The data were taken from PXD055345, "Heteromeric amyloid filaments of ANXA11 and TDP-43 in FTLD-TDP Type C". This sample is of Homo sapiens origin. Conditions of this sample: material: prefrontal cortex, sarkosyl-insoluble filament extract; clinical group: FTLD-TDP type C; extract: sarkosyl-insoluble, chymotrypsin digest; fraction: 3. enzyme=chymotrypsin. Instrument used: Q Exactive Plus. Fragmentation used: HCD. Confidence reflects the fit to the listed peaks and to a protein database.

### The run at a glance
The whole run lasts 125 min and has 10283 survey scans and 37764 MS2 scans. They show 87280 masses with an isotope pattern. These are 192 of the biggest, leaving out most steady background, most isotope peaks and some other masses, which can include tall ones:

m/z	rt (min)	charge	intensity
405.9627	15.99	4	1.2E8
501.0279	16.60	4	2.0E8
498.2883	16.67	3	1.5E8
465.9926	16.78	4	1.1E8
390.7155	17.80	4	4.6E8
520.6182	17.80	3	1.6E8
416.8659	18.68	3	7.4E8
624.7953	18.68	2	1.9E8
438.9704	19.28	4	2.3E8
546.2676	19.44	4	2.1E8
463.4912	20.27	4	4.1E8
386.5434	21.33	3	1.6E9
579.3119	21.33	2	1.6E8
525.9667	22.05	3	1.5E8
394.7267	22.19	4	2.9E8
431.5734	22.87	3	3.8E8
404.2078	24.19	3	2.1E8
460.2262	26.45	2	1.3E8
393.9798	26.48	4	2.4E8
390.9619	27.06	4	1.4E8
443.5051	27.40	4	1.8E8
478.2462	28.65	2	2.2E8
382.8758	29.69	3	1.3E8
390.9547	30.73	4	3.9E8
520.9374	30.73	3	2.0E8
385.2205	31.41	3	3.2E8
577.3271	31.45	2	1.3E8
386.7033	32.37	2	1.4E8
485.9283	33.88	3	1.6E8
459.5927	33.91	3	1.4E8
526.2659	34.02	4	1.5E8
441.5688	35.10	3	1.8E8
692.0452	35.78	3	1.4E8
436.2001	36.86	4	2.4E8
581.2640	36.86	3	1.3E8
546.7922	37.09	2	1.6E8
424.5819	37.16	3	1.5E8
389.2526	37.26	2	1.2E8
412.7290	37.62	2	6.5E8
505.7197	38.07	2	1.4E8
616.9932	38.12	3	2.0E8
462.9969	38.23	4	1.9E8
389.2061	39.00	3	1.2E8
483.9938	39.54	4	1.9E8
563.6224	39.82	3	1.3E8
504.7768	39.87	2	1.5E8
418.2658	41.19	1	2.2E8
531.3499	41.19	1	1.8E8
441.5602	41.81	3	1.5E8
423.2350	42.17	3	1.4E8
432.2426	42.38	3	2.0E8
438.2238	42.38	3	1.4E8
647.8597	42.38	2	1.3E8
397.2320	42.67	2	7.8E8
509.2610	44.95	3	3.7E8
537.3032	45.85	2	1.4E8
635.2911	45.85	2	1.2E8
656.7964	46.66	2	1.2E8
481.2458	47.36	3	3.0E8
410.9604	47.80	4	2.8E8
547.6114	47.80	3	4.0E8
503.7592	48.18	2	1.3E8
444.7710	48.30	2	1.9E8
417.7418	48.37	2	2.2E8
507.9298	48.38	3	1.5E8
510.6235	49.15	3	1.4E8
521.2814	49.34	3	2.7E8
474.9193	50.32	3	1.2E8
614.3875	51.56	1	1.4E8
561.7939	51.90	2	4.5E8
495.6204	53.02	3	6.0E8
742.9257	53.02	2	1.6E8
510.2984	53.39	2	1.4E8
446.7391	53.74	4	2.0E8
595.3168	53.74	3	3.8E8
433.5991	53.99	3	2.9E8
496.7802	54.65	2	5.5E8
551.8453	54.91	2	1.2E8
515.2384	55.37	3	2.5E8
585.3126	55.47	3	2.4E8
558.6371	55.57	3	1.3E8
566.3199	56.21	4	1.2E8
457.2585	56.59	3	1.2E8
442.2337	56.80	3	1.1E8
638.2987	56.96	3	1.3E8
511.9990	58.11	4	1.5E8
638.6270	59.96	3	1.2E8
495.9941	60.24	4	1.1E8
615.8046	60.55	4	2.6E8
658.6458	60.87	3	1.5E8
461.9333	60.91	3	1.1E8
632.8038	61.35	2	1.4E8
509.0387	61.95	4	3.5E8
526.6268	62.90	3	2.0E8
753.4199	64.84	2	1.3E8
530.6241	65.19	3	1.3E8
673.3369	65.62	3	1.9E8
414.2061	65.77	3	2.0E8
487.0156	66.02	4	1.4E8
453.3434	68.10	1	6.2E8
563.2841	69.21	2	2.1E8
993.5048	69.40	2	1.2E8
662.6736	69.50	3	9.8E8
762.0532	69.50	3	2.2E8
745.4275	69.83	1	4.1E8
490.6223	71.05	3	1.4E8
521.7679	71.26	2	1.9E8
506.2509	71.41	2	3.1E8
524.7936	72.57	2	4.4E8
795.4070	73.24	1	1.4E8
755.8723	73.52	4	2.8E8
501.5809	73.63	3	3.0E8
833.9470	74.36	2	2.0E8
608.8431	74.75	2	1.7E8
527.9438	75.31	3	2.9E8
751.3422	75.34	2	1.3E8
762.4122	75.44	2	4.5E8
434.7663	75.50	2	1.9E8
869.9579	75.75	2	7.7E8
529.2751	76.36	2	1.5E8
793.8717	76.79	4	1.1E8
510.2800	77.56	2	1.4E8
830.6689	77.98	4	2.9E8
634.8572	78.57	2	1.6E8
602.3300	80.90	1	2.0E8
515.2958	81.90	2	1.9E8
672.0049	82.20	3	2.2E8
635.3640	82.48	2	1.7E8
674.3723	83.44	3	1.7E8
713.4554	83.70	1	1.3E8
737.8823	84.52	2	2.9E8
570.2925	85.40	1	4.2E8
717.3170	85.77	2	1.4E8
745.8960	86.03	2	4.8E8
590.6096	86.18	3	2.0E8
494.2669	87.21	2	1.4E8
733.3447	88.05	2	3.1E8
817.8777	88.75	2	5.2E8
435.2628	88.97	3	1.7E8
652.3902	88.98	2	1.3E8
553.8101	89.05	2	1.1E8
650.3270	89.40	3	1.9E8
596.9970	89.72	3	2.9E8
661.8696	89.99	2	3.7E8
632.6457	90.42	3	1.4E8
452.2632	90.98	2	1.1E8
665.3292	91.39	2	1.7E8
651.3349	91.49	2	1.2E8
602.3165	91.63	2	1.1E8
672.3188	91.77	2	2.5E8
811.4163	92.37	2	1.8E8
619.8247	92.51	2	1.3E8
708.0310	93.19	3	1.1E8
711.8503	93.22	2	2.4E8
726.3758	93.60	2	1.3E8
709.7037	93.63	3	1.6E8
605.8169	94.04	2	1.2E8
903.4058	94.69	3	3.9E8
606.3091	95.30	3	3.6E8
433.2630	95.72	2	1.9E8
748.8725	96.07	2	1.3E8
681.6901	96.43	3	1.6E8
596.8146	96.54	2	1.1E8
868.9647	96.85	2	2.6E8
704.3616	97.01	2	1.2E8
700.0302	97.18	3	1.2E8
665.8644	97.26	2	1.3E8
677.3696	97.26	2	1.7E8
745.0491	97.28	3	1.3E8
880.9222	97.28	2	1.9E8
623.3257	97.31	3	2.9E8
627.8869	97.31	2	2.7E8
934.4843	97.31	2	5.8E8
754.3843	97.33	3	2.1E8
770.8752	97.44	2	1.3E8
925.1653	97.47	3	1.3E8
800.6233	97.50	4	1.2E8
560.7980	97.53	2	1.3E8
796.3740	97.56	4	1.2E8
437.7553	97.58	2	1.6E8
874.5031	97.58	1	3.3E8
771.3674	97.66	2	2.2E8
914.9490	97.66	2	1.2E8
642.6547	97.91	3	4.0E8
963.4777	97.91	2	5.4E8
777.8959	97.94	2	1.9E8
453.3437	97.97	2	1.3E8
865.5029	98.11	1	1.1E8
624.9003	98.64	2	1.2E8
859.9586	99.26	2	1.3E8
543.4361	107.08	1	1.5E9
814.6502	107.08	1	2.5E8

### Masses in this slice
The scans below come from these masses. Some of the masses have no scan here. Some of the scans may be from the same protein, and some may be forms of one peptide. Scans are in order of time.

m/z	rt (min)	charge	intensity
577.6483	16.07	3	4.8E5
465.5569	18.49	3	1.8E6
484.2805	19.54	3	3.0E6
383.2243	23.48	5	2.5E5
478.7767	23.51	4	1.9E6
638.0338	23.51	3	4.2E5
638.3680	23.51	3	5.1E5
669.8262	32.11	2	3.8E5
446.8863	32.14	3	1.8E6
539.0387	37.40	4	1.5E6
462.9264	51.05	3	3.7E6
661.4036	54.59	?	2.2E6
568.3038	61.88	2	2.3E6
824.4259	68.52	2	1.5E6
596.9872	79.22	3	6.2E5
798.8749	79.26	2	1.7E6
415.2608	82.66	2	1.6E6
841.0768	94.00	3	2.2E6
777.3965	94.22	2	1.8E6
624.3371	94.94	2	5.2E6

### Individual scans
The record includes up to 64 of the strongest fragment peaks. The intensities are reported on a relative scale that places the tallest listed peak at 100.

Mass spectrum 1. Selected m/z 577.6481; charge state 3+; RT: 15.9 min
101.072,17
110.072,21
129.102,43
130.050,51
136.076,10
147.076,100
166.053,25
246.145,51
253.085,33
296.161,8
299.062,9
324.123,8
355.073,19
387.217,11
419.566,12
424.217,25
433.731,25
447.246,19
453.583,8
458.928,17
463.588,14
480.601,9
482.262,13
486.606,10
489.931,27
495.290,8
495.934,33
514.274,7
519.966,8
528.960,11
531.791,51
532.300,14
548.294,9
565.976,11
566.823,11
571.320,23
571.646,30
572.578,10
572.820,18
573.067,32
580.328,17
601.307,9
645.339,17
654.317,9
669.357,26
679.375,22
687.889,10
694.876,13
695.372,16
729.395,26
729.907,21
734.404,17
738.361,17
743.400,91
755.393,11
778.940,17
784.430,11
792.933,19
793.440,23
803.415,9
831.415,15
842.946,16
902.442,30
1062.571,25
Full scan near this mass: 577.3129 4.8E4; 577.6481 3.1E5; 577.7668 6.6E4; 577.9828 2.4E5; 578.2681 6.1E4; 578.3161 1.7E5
Fragment ions: immonium Q = 101.07, immonium H = 110.07, y1-NH3 = 130.05, y1 = 147.08, y2 = 246.15, int. PPT = 296.16, int. PPTQ = 424.22, b8^2+ = 433.73, b9^2+ = 482.26, b5 = 514.27, b10^2+ = 531.79, b11-H2O^2+ = 571.32, prec-H2O^3+ = 571.65, b11^2+ = 580.33, b6 = 601.31, y6 = 669.36, b13^2+ = 679.38, b14-H2O^2+ = 734.40, b7 = 738.36, b14^2+ = 743.40, b15-NH3^2+ = 784.43, b15^2+ = 792.93, b15^2+ M+1 = 793.44, b10 = 1062.57
Peptide: RATGQSHKPVPPTQVQ (almost certain)
From: Calcium-dependent secretion activator 1 (CADPS, Q9ULU8)

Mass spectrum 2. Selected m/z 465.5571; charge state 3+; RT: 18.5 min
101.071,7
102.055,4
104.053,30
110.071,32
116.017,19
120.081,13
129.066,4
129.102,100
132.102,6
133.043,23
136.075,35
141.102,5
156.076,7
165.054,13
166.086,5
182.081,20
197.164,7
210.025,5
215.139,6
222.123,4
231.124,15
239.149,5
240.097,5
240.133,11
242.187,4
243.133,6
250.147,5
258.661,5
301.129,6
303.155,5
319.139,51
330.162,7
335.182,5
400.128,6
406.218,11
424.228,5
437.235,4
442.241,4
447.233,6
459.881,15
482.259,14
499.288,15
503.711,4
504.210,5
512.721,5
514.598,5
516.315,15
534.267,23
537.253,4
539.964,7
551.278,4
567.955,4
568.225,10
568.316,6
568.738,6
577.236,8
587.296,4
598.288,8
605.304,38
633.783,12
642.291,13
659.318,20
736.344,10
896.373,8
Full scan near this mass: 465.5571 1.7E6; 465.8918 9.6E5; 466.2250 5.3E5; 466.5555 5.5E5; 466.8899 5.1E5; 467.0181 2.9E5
Fragment ions: immonium Q = 101.07, immonium E = 102.06, immonium M = 104.05, immonium H = 110.07, immonium C(cam) = 133.04, immonium Y = 136.08, y1 = 182.08, int. LE-CO = 215.14, b2 = 242.19, int. LE = 243.13, b4^2+ = 250.15, y2-H2O = 301.13, y5^2+ = 303.16, y2 = 319.14, b5^2+ = 330.16, int. ASKH = 424.23, y3 = 447.23, prec-NH3^3+ = 459.88, b4-NH3 = 482.26, b4 = 499.29, y8-H2O^2+ = 503.71, y8-NH3^2+ = 504.21, y8^2+ = 512.72, y4 = 534.27, y9^2+ = 577.24, y5-H2O = 587.30, b10-H2O^2+ = 598.29, y5 = 605.30, y10^2+ = 633.78, b5-NH3 = 642.29, b5 = 659.32, y6 = 736.34, y7 = 896.37
Peptide: KLEQC[+57.0215]MASKHY (almost certain)
From: Exocyst complex component 4 (EXOC4, Q96A65)

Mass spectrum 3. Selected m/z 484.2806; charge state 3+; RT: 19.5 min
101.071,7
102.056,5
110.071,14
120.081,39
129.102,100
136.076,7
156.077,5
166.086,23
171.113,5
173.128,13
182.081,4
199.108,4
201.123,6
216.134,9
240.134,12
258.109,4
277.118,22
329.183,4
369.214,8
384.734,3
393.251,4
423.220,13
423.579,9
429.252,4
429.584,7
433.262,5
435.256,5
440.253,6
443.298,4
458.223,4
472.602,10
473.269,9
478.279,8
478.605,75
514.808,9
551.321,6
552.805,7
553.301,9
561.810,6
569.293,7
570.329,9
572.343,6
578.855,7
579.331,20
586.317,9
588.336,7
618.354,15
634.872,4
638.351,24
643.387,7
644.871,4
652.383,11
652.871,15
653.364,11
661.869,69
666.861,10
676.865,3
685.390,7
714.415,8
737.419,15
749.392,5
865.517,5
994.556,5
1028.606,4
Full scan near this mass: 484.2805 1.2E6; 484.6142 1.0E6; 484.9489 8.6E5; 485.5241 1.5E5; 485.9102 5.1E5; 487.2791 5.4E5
Fragment ions: immonium Q = 101.07, immonium E = 102.06, immonium F = 120.08, y1 = 166.09, int. SL-CO = 173.13, b2-NH3 = 199.11, int. SL = 201.12, b2 = 216.13, int. QE = 258.11, y2-H2O = 277.12, int. SLQ = 329.18, y6^2+ = 369.21, y3 = 423.22, y7^2+ = 433.26, b4-NH3 = 440.25, int. KVSK = 443.30, int. SLQE = 458.22, int. SKKE = 473.27, prec-H2O^3+ = 478.28, prec-NH3^3+ = 478.61, b9^2+ = 514.81, y4 = 551.32, y9-H2O^2+ = 552.81, y9-NH3^2+ = 553.30, y9^2+ = 561.81, b5-NH3 = 569.29, b10^2+ = 578.86, b5 = 586.32, y10^2+ = 618.35, y5 = 638.35, y11-H2O^2+ = 652.87, y11^2+ = 661.87, b6 = 714.42, y6 = 737.42, y7 = 865.52, y8 = 994.56, b9 = 1028.61
Peptide: KSLQEKVSKKEF (almost certain)
From: Sorting nexin-17 (SNX17, Q15036)

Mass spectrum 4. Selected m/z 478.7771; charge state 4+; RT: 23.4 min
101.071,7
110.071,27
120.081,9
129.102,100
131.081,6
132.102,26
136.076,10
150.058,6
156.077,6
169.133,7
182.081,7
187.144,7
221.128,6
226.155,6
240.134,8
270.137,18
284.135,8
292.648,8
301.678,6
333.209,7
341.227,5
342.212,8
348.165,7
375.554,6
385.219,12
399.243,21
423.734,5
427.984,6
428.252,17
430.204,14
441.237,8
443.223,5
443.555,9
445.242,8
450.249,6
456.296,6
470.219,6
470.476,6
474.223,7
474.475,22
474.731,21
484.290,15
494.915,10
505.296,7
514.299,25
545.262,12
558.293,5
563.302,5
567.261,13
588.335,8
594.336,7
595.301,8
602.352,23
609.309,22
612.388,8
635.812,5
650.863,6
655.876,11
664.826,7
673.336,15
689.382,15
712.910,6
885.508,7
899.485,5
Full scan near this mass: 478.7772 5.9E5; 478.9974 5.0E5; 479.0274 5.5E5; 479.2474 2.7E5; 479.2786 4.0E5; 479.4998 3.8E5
Fragment ions: b2-NH3^2+ = 120.08, y1 = 132.10, y6^2+ = 301.68, b6-H2O^2+ = 333.21, b6^2+ = 342.21, b10^3+ = 375.55, b3 = 385.22, int. EVKA = 428.25, b8-H2O^2+ = 441.24, b8^2+ = 450.25, a4 = 456.30, b4 = 484.29, y5 = 505.30, b9^2+ = 514.30, y11-NH3^2+ = 563.30, b17^3+ = 594.34, y6 = 602.35, b5 = 612.39, y13^2+ = 650.86, b12^2+ = 655.88, y7 = 689.38, y9 = 885.51, b8 = 899.49
Peptide: VREVKASEKPVSPKSGTL (almost certain)
From: Rho guanine nucleotide exchange factor 7 (ARHGEF7, Q14155)

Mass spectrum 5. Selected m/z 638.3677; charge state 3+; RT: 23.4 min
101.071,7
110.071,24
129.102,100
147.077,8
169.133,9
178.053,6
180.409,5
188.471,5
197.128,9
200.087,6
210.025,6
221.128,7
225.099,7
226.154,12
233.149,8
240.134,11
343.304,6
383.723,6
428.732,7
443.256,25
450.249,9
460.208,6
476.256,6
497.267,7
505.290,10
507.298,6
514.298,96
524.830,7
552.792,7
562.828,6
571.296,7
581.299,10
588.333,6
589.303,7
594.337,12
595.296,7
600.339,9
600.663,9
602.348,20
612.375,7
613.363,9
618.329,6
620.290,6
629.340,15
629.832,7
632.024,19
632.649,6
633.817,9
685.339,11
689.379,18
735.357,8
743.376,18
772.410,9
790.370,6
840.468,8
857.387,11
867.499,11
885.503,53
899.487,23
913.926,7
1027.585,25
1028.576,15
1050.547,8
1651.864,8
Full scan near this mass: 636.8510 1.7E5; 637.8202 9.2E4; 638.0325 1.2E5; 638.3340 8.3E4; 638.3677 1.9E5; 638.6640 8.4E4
Fragment ions: int. PV-CO = 169.13, int. PV = 197.13, int. KP = 226.15, y2 = 233.15, y9^2+ = 443.26, b8^2+ = 450.25, y5 = 505.29, y10^2+ = 507.30, b9^2+ = 514.30, b10^2+ = 562.83, y6 = 602.35, b5 = 612.38, prec-H2O^3+ = 632.02, y7 = 689.38, b16^2+ = 840.47, y9-H2O = 867.50, y9 = 885.50, b8 = 899.49, b9 = 1027.59
Peptide: VREVKASEKPVSPKSGTL via the M+1 peak (highly likely)
From: Rho guanine nucleotide exchange factor 7 (ARHGEF7, Q14155)

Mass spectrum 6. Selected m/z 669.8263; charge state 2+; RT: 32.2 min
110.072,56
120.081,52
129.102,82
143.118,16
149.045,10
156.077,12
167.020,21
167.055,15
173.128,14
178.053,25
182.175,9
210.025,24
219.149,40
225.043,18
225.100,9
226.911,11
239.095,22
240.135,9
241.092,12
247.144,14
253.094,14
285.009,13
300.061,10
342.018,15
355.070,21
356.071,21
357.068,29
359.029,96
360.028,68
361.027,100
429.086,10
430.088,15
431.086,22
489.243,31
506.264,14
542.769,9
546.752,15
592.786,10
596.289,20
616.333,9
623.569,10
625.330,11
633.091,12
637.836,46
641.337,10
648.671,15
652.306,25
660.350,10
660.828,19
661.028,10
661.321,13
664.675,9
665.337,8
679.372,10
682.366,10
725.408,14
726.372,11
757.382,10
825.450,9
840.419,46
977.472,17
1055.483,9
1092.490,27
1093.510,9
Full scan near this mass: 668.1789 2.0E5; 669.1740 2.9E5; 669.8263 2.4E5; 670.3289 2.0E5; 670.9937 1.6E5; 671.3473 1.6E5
Fragment ions: immonium H = 110.07, immonium F = 120.08, a2 = 219.15, b2 = 247.14, y8^2+ = 489.24, y9^2+ = 546.75, y10^2+ = 596.29, y5 = 625.33, prec-H2O^2+ = 660.83, prec-NH3^2+ = 661.32, y6 = 726.37, y7 = 840.42, y8 = 977.47, b9-NH3 = 1055.48, y9 = 1092.49
Peptide: FVDHNTRTTTF (almost certain)
From: NEDD4-like E3 ubiquitin-protein ligase WWP1 (WWP1, Q9H0M0) (or a close relative)

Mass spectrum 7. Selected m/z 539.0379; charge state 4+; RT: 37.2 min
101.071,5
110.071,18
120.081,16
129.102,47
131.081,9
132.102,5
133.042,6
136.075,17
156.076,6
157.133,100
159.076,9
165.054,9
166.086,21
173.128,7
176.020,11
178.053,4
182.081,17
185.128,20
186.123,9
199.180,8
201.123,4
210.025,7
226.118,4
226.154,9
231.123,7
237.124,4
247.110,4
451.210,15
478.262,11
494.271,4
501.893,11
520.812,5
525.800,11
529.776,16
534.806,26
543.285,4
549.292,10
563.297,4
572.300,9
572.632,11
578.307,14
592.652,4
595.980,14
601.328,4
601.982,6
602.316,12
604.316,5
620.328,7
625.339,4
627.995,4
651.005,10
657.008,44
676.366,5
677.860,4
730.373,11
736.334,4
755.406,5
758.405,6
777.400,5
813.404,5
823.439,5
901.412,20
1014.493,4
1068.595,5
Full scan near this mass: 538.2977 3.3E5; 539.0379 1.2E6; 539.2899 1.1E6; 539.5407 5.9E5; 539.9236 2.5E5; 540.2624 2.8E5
Fragment ions: immonium Q = 101.07, immonium H = 110.07, immonium F = 120.08, a2 = 157.13, y1 = 166.09, b2 = 185.13, y2 = 237.12, y8^2+ = 451.21, y16^3+ = 604.32, y11^2+ = 620.33, y17^3+ = 628.00, y18^3+ = 657.01, y14^2+ = 813.40, y8 = 901.41, y9 = 1014.49
Peptide: AISAGKKEEPKLPQQSHSAF (highly likely)
From: ATP-dependent RNA helicase DDX42 (DDX42, Q86XP3)

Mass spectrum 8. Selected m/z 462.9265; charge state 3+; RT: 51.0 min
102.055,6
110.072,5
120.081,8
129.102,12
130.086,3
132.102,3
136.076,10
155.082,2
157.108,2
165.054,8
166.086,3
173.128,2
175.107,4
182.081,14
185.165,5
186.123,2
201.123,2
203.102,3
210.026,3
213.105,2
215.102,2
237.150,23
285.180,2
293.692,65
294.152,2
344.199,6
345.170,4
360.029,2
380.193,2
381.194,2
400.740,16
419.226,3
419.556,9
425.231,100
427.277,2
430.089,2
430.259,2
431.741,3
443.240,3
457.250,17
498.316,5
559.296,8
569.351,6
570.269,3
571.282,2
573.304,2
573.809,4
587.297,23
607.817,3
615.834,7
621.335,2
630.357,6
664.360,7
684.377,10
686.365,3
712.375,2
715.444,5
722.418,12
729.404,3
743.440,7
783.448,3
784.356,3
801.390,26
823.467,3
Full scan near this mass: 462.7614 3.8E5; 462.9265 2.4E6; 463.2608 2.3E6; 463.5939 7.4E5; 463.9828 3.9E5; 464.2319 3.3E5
Fragment ions: immonium E = 102.06, y1 = 132.10, y5-NH3^2+ = 285.18, y5^2+ = 293.69, b5^2+ = 294.15, b3 = 345.17, y7^2+ = 400.74, y3-NH3 = 427.28, prec-NH3^3+ = 457.25, y4-NH3 = 498.32, y5-NH3 = 569.35, b5-NH3 = 570.27, b5 = 587.30, y11^2+ = 615.83, y6-NH3 = 684.38, b6 = 686.37, y7-NH3 = 783.45, b7 = 801.39
Peptide: RGMIEVDAARRL (almost certain)
From: Serine/threonine-protein kinase BRSK2 (BRSK2, Q8IWQ3)

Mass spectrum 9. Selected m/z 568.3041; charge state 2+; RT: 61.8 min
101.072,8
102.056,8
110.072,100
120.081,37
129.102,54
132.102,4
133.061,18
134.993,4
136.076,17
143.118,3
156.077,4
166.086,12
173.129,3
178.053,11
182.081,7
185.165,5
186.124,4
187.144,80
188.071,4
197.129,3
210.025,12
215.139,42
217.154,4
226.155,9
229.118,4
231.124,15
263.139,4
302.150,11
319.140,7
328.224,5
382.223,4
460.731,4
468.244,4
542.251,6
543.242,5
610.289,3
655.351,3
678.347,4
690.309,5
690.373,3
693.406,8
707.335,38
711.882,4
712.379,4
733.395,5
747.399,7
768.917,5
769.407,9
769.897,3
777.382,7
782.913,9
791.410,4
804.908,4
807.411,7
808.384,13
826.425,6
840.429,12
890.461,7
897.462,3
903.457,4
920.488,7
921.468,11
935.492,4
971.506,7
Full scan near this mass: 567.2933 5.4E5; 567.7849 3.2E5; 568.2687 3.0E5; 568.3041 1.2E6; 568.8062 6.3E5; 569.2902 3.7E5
Fragment ions: immonium F = 120.08, y1 = 166.09, a2 = 187.14, b2-H2O = 197.13, b2 = 215.14, b3 = 328.22, y5 = 610.29, y6-NH3 = 690.31, y6 = 707.34, y7 = 808.38, y8-H2O = 903.46, y8 = 921.47
Peptide: TLLTPKDSNF (almost certain)
From: ATP-dependent RNA helicase DDX42 (DDX42, Q86XP3)

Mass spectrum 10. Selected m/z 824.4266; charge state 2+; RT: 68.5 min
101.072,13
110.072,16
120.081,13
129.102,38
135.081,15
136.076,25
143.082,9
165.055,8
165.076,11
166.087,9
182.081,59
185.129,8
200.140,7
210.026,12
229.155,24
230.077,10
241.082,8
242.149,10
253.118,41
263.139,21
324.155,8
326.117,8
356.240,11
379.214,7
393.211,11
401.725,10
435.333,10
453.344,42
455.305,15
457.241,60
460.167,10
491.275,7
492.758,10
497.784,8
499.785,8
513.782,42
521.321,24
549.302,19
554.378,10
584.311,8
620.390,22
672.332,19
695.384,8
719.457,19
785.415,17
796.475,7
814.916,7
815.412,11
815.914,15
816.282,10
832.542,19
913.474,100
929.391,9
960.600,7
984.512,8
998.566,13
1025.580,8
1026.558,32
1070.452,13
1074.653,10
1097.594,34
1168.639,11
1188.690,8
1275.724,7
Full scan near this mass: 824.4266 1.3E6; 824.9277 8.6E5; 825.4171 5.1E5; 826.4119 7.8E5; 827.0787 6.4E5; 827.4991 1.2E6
Fragment ions: immonium Q = 101.07, immonium F = 120.08, y1 = 166.09, b2-H2O = 241.08, b4 = 460.17, y4 = 521.32, y5 = 620.39, y12^2+ = 695.38, y6 = 719.46, prec-NH3^2+ = 815.91, y7 = 832.54, b8 = 929.39, y8 = 960.60, y9 = 1074.65, y10 = 1188.69, y11 = 1275.72
Peptide: [+42.0106]-TDNSNNQLVVRAKF (almost certain)
From: Rho guanine nucleotide exchange factor 7 (ARHGEF7, Q14155)

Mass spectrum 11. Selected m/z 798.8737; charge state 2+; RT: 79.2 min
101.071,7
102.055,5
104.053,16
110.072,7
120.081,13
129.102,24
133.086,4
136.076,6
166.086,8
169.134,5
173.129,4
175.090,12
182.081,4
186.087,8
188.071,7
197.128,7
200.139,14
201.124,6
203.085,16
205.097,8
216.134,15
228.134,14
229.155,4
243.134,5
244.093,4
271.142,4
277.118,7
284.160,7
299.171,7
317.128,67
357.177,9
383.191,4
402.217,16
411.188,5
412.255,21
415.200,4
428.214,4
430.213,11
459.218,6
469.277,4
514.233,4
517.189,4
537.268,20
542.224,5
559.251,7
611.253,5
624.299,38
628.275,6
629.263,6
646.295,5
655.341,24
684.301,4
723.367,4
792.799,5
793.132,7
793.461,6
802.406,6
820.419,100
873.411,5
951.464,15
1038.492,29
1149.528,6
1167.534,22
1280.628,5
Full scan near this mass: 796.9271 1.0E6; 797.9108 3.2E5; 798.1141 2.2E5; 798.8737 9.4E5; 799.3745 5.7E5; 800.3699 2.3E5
Fragment ions: immonium E = 102.06, immonium M = 104.05, immonium F = 120.08, y1 = 166.09, int. PV-CO = 169.13, a2 = 175.09, int. AN = 186.09, int. PV = 197.13, int. NL-CO = 200.14, b2 = 203.09, int. SK = 216.13, int. NL = 228.13, int. LE = 243.13, int. GGE = 244.09, y2-H2O = 277.12, int. PVS = 284.16, int. ANL = 299.17, b3 = 317.13, int. NLE = 357.18, a4 = 402.22, int. PVSK = 412.26, int. SMPV = 415.20, int. ANLE = 428.21, b4 = 430.21, int. PVSKG = 469.28, y5 = 537.27, b5-NH3 = 542.22, b5 = 559.25, y6 = 624.30, b6-H2O = 628.28, b6-NH3 = 629.26, y7 = 723.37, y8-H2O = 802.41, y8 = 820.42, y9 = 951.46, y10 = 1038.49, y11-H2O = 1149.53, y11 = 1167.53, y12 = 1280.63
Peptide: MANLESMPVSKGGEF (almost certain)
From: Calcium-dependent secretion activator 1 (CADPS, Q9ULU8)

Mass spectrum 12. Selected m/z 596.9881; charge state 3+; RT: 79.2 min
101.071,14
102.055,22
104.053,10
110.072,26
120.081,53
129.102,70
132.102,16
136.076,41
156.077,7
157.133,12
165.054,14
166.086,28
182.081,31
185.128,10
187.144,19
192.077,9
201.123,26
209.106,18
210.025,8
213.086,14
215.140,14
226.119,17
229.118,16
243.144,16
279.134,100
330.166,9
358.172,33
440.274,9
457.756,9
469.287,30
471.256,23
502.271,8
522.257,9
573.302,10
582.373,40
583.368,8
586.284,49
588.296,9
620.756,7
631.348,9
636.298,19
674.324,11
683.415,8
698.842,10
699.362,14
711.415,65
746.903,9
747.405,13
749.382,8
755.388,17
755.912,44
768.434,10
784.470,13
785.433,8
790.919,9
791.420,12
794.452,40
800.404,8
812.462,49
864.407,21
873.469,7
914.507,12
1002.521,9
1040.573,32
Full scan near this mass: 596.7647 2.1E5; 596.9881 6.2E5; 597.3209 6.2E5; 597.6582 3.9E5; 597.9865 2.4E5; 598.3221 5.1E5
Fragment ions: immonium Q = 101.07, immonium E = 102.06, immonium Y = 136.08, int. LA-CO = 157.13, y1 = 182.08, int. LA = 185.13, int. TI-CO = 187.14, int. ID-CO = 201.12, int. DP = 213.09, int. TI = 215.14, int. ID = 229.12, int. NK = 243.14, y2 = 279.13, int. TID = 330.17, int. NKD = 358.17, b4 = 469.29, int. DINK = 471.26, y13^3+ = 502.27, y4 = 522.26, b5 = 582.37, y5 = 636.30, a6 = 683.42, b6 = 711.42, b13-H2O^2+ = 746.90, b13-NH3^2+ = 747.41, y6 = 749.38, b13^2+ = 755.91, a7 = 784.47, b7-H2O = 794.45, b7 = 812.46, y7 = 864.41, b9 = 1040.57
Peptide: RQLALETIDINKDPY (almost certain)
From: Splicing factor 3A subunit 2 (SF3A2, Q15428)

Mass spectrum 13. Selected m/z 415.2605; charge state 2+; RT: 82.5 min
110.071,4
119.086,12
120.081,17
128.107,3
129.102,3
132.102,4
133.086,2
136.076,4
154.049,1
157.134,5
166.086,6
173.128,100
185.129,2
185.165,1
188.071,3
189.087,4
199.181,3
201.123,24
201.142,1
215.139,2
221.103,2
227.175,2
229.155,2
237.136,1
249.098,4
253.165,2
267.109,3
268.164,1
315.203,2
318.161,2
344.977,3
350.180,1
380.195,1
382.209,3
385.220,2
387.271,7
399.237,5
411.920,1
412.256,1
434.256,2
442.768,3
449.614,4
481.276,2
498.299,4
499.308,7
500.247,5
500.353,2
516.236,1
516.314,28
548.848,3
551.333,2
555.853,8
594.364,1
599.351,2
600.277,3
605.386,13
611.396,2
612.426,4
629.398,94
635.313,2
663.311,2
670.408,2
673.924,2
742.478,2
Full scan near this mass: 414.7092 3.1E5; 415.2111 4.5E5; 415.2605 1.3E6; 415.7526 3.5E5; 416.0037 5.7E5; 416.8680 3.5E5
Fragment ions: y1 = 132.10, a2 = 173.13, int. LL-CO = 199.18, b2 = 201.12, int. LL = 227.18, y5^2+ = 315.20, int. ERV = 385.22, y3 = 387.27, int. LER = 399.24, y4-H2O = 498.30, y4 = 516.31, b5 = 599.35, y5 = 629.40, y6 = 742.48
Peptide: SLLERVL (almost certain)
From: Calcium-dependent secretion activator 1 (CADPS, Q9ULU8) (or a close relative)

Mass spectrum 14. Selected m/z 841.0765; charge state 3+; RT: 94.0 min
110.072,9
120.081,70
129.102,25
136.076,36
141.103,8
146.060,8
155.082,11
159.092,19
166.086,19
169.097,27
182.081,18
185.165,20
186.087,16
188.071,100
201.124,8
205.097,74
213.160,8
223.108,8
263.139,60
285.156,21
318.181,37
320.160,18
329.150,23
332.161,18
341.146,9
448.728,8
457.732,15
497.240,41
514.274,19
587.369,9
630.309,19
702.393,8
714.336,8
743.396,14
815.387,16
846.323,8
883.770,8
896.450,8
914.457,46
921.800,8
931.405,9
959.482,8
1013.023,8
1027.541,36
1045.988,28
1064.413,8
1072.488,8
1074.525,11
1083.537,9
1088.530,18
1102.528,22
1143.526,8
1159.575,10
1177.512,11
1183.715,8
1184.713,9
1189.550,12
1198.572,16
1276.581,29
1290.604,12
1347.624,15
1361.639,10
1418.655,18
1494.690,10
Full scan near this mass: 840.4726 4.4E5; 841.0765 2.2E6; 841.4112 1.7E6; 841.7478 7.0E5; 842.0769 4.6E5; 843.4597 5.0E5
Fragment ions: immonium F = 120.08, immonium W = 159.09, int. VI-CO = 185.17, b2 = 186.09, int. TV = 201.12, y1 = 205.10, int. VI = 213.16, b5-NH3^2+ = 263.14, b3 = 285.16, y2 = 318.18, b9-H2O^2+ = 448.73, b9^2+ = 457.73, b10^2+ = 514.27, y4 = 587.37, y5 = 702.39, b7 = 714.34, b8 = 815.39, b9-H2O = 896.45, b9 = 914.46, b10 = 1027.54, b19^2+ = 1045.99, y8 = 1074.53, b20^2+ = 1102.53, y20-H2O^2+ = 1159.58, y9 = 1189.55, y10 = 1276.58, y11 = 1347.62, y12 = 1494.69
Peptide: NAVKEGDTVIFASDDEQDRILW (almost certain)
From: Calcium-dependent secretion activator 1 (CADPS, Q9ULU8) (or a close relative)

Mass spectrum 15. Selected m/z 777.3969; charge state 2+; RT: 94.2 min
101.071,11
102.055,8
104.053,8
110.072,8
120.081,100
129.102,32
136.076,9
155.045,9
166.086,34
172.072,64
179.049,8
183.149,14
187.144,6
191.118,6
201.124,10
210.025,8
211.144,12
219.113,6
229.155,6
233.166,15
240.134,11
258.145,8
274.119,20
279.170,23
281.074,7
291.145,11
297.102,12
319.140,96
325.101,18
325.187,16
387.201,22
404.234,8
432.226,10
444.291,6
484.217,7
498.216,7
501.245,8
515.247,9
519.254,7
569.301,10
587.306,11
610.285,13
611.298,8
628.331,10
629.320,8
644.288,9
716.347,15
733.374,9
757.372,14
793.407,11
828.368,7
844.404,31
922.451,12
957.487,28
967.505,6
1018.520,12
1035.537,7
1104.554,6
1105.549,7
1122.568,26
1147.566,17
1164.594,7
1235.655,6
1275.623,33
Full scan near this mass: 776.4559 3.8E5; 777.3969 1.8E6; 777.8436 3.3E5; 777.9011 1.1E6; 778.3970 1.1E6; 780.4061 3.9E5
Fragment ions: immonium Q = 101.07, immonium E = 102.06, immonium F = 120.08, b2-NH3 = 155.05, y1 = 166.09, b2 = 172.07, int. IS = 201.12, int. EK-H2O = 240.13, int. EK = 258.15, y2 = 279.17, a3 = 291.15, b3 = 319.14, b4 = 432.23, b5-H2O = 501.25, int. KEEQ = 515.25, b5 = 519.25, y6 = 793.41, y7 = 922.45, b9 = 1018.52, y8 = 1035.54, y9-H2O = 1104.55, y9-NH3 = 1105.55, y9 = 1122.57, b10 = 1147.57, y10 = 1235.66, b11 = 1275.62
Peptide: GNFISLEKEEQIF (almost certain)
From: Serine/threonine-protein kinase BRSK2 (BRSK2, Q8IWQ3)

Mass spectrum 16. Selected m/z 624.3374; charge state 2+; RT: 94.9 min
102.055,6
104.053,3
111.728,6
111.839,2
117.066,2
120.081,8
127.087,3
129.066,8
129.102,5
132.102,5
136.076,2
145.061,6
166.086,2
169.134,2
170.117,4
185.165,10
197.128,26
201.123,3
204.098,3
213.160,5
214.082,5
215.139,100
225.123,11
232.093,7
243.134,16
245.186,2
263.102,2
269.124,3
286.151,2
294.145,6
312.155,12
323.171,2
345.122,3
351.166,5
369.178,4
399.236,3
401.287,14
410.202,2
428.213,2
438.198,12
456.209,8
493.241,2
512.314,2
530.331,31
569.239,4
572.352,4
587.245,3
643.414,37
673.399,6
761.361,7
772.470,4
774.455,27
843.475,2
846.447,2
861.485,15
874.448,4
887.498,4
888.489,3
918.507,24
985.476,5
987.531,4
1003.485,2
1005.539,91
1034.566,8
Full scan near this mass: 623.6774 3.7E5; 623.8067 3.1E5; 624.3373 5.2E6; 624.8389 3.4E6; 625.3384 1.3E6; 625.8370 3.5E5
Fragment ions: a1 = 102.06, immonium M = 104.05, int. SG-CO = 117.07, y1 = 132.10, int. SG = 145.06, int. IS = 201.12, int. SGS-H2O = 214.08, a2 = 215.14, b2-H2O = 225.12, int. SGS = 232.09, b2 = 243.13, y2 = 245.19, int. ER = 286.15, b3-H2O = 312.16, b4-H2O = 369.18, int. IER = 399.24, y3 = 401.29, b5-H2O = 456.21, b9-H2O^2+ = 493.24, y4-H2O = 512.31, y4 = 530.33, b6-H2O = 587.25, y5 = 643.41, y6 = 774.46, y7-H2O = 843.48, y7 = 861.49, y8 = 918.51, b9-H2O = 985.48, y9-H2O = 987.53, b9 = 1003.49, y9 = 1005.54
Peptide: EISGSMIERIL (almost certain)
From: Rho guanine nucleotide exchange factor 7 (ARHGEF7, Q14155)

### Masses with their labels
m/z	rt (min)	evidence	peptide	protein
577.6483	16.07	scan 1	RATGQSHKPVPPTQVQ	CADPS
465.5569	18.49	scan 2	KLEQC[+57.0215]MASKHY	EXOC4
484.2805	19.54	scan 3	KSLQEKVSKKEF	SNX17
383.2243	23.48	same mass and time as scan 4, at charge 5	VREVKASEKPVSPKSGTL	ARHGEF7
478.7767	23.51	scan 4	VREVKASEKPVSPKSGTL	ARHGEF7
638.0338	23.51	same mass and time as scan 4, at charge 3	VREVKASEKPVSPKSGTL	ARHGEF7
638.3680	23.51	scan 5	VREVKASEKPVSPKSGTL via the M+1 peak	ARHGEF7
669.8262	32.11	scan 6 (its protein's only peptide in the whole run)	FVDHNTRTTTF	WWP1 (or a close relative) (rests on one peptide)
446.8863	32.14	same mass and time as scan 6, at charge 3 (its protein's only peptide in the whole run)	FVDHNTRTTTF	WWP1 (or a close relative) (rests on one peptide)
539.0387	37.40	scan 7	AISAGKKEEPKLPQQSHSAF	DDX42
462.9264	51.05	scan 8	RGMIEVDAARRL	BRSK2
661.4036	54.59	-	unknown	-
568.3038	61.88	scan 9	TLLTPKDSNF	DDX42
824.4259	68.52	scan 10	[+42.0106]-TDNSNNQLVVRAKF	ARHGEF7
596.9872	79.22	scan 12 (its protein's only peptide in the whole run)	RQLALETIDINKDPY	SF3A2 (rests on one peptide)
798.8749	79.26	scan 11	MANLESMPVSKGGEF	CADPS
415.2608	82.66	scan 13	SLLERVL	CADPS (or a close relative)
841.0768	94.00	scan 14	NAVKEGDTVIFASDDEQDRILW	CADPS (or a close relative)
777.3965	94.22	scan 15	GNFISLEKEEQIF	BRSK2
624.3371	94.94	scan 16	EISGSMIERIL	ARHGEF7

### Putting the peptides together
- Scans 1, 11, 13 and 14: 4 peptides of Calcium-dependent secretion activator 1 (CADPS, Q9ULU8). These scans cover residues 351-365, 594-615, 621-636 and 815-821 of its 1353 residues. 2 of the peptides could also come from a close relative.
- Scans 4, 5, 10 and 16: 3 peptides of Rho guanine nucleotide exchange factor 7 (ARHGEF7, Q14155). These scans cover residues 180-193, 238-255 and 547-557 of its 803 residues.
- Scans 7 and 9: 2 peptides of ATP-dependent RNA helicase DDX42 (DDX42, Q86XP3). These scans cover residues 20-39 and 600-609 of its 938 residues.
- Scans 8 and 15: 2 peptides of Serine/threonine-protein kinase BRSK2 (BRSK2, Q8IWQ3). These scans cover residues 248-259 and 523-535 of its 736 residues.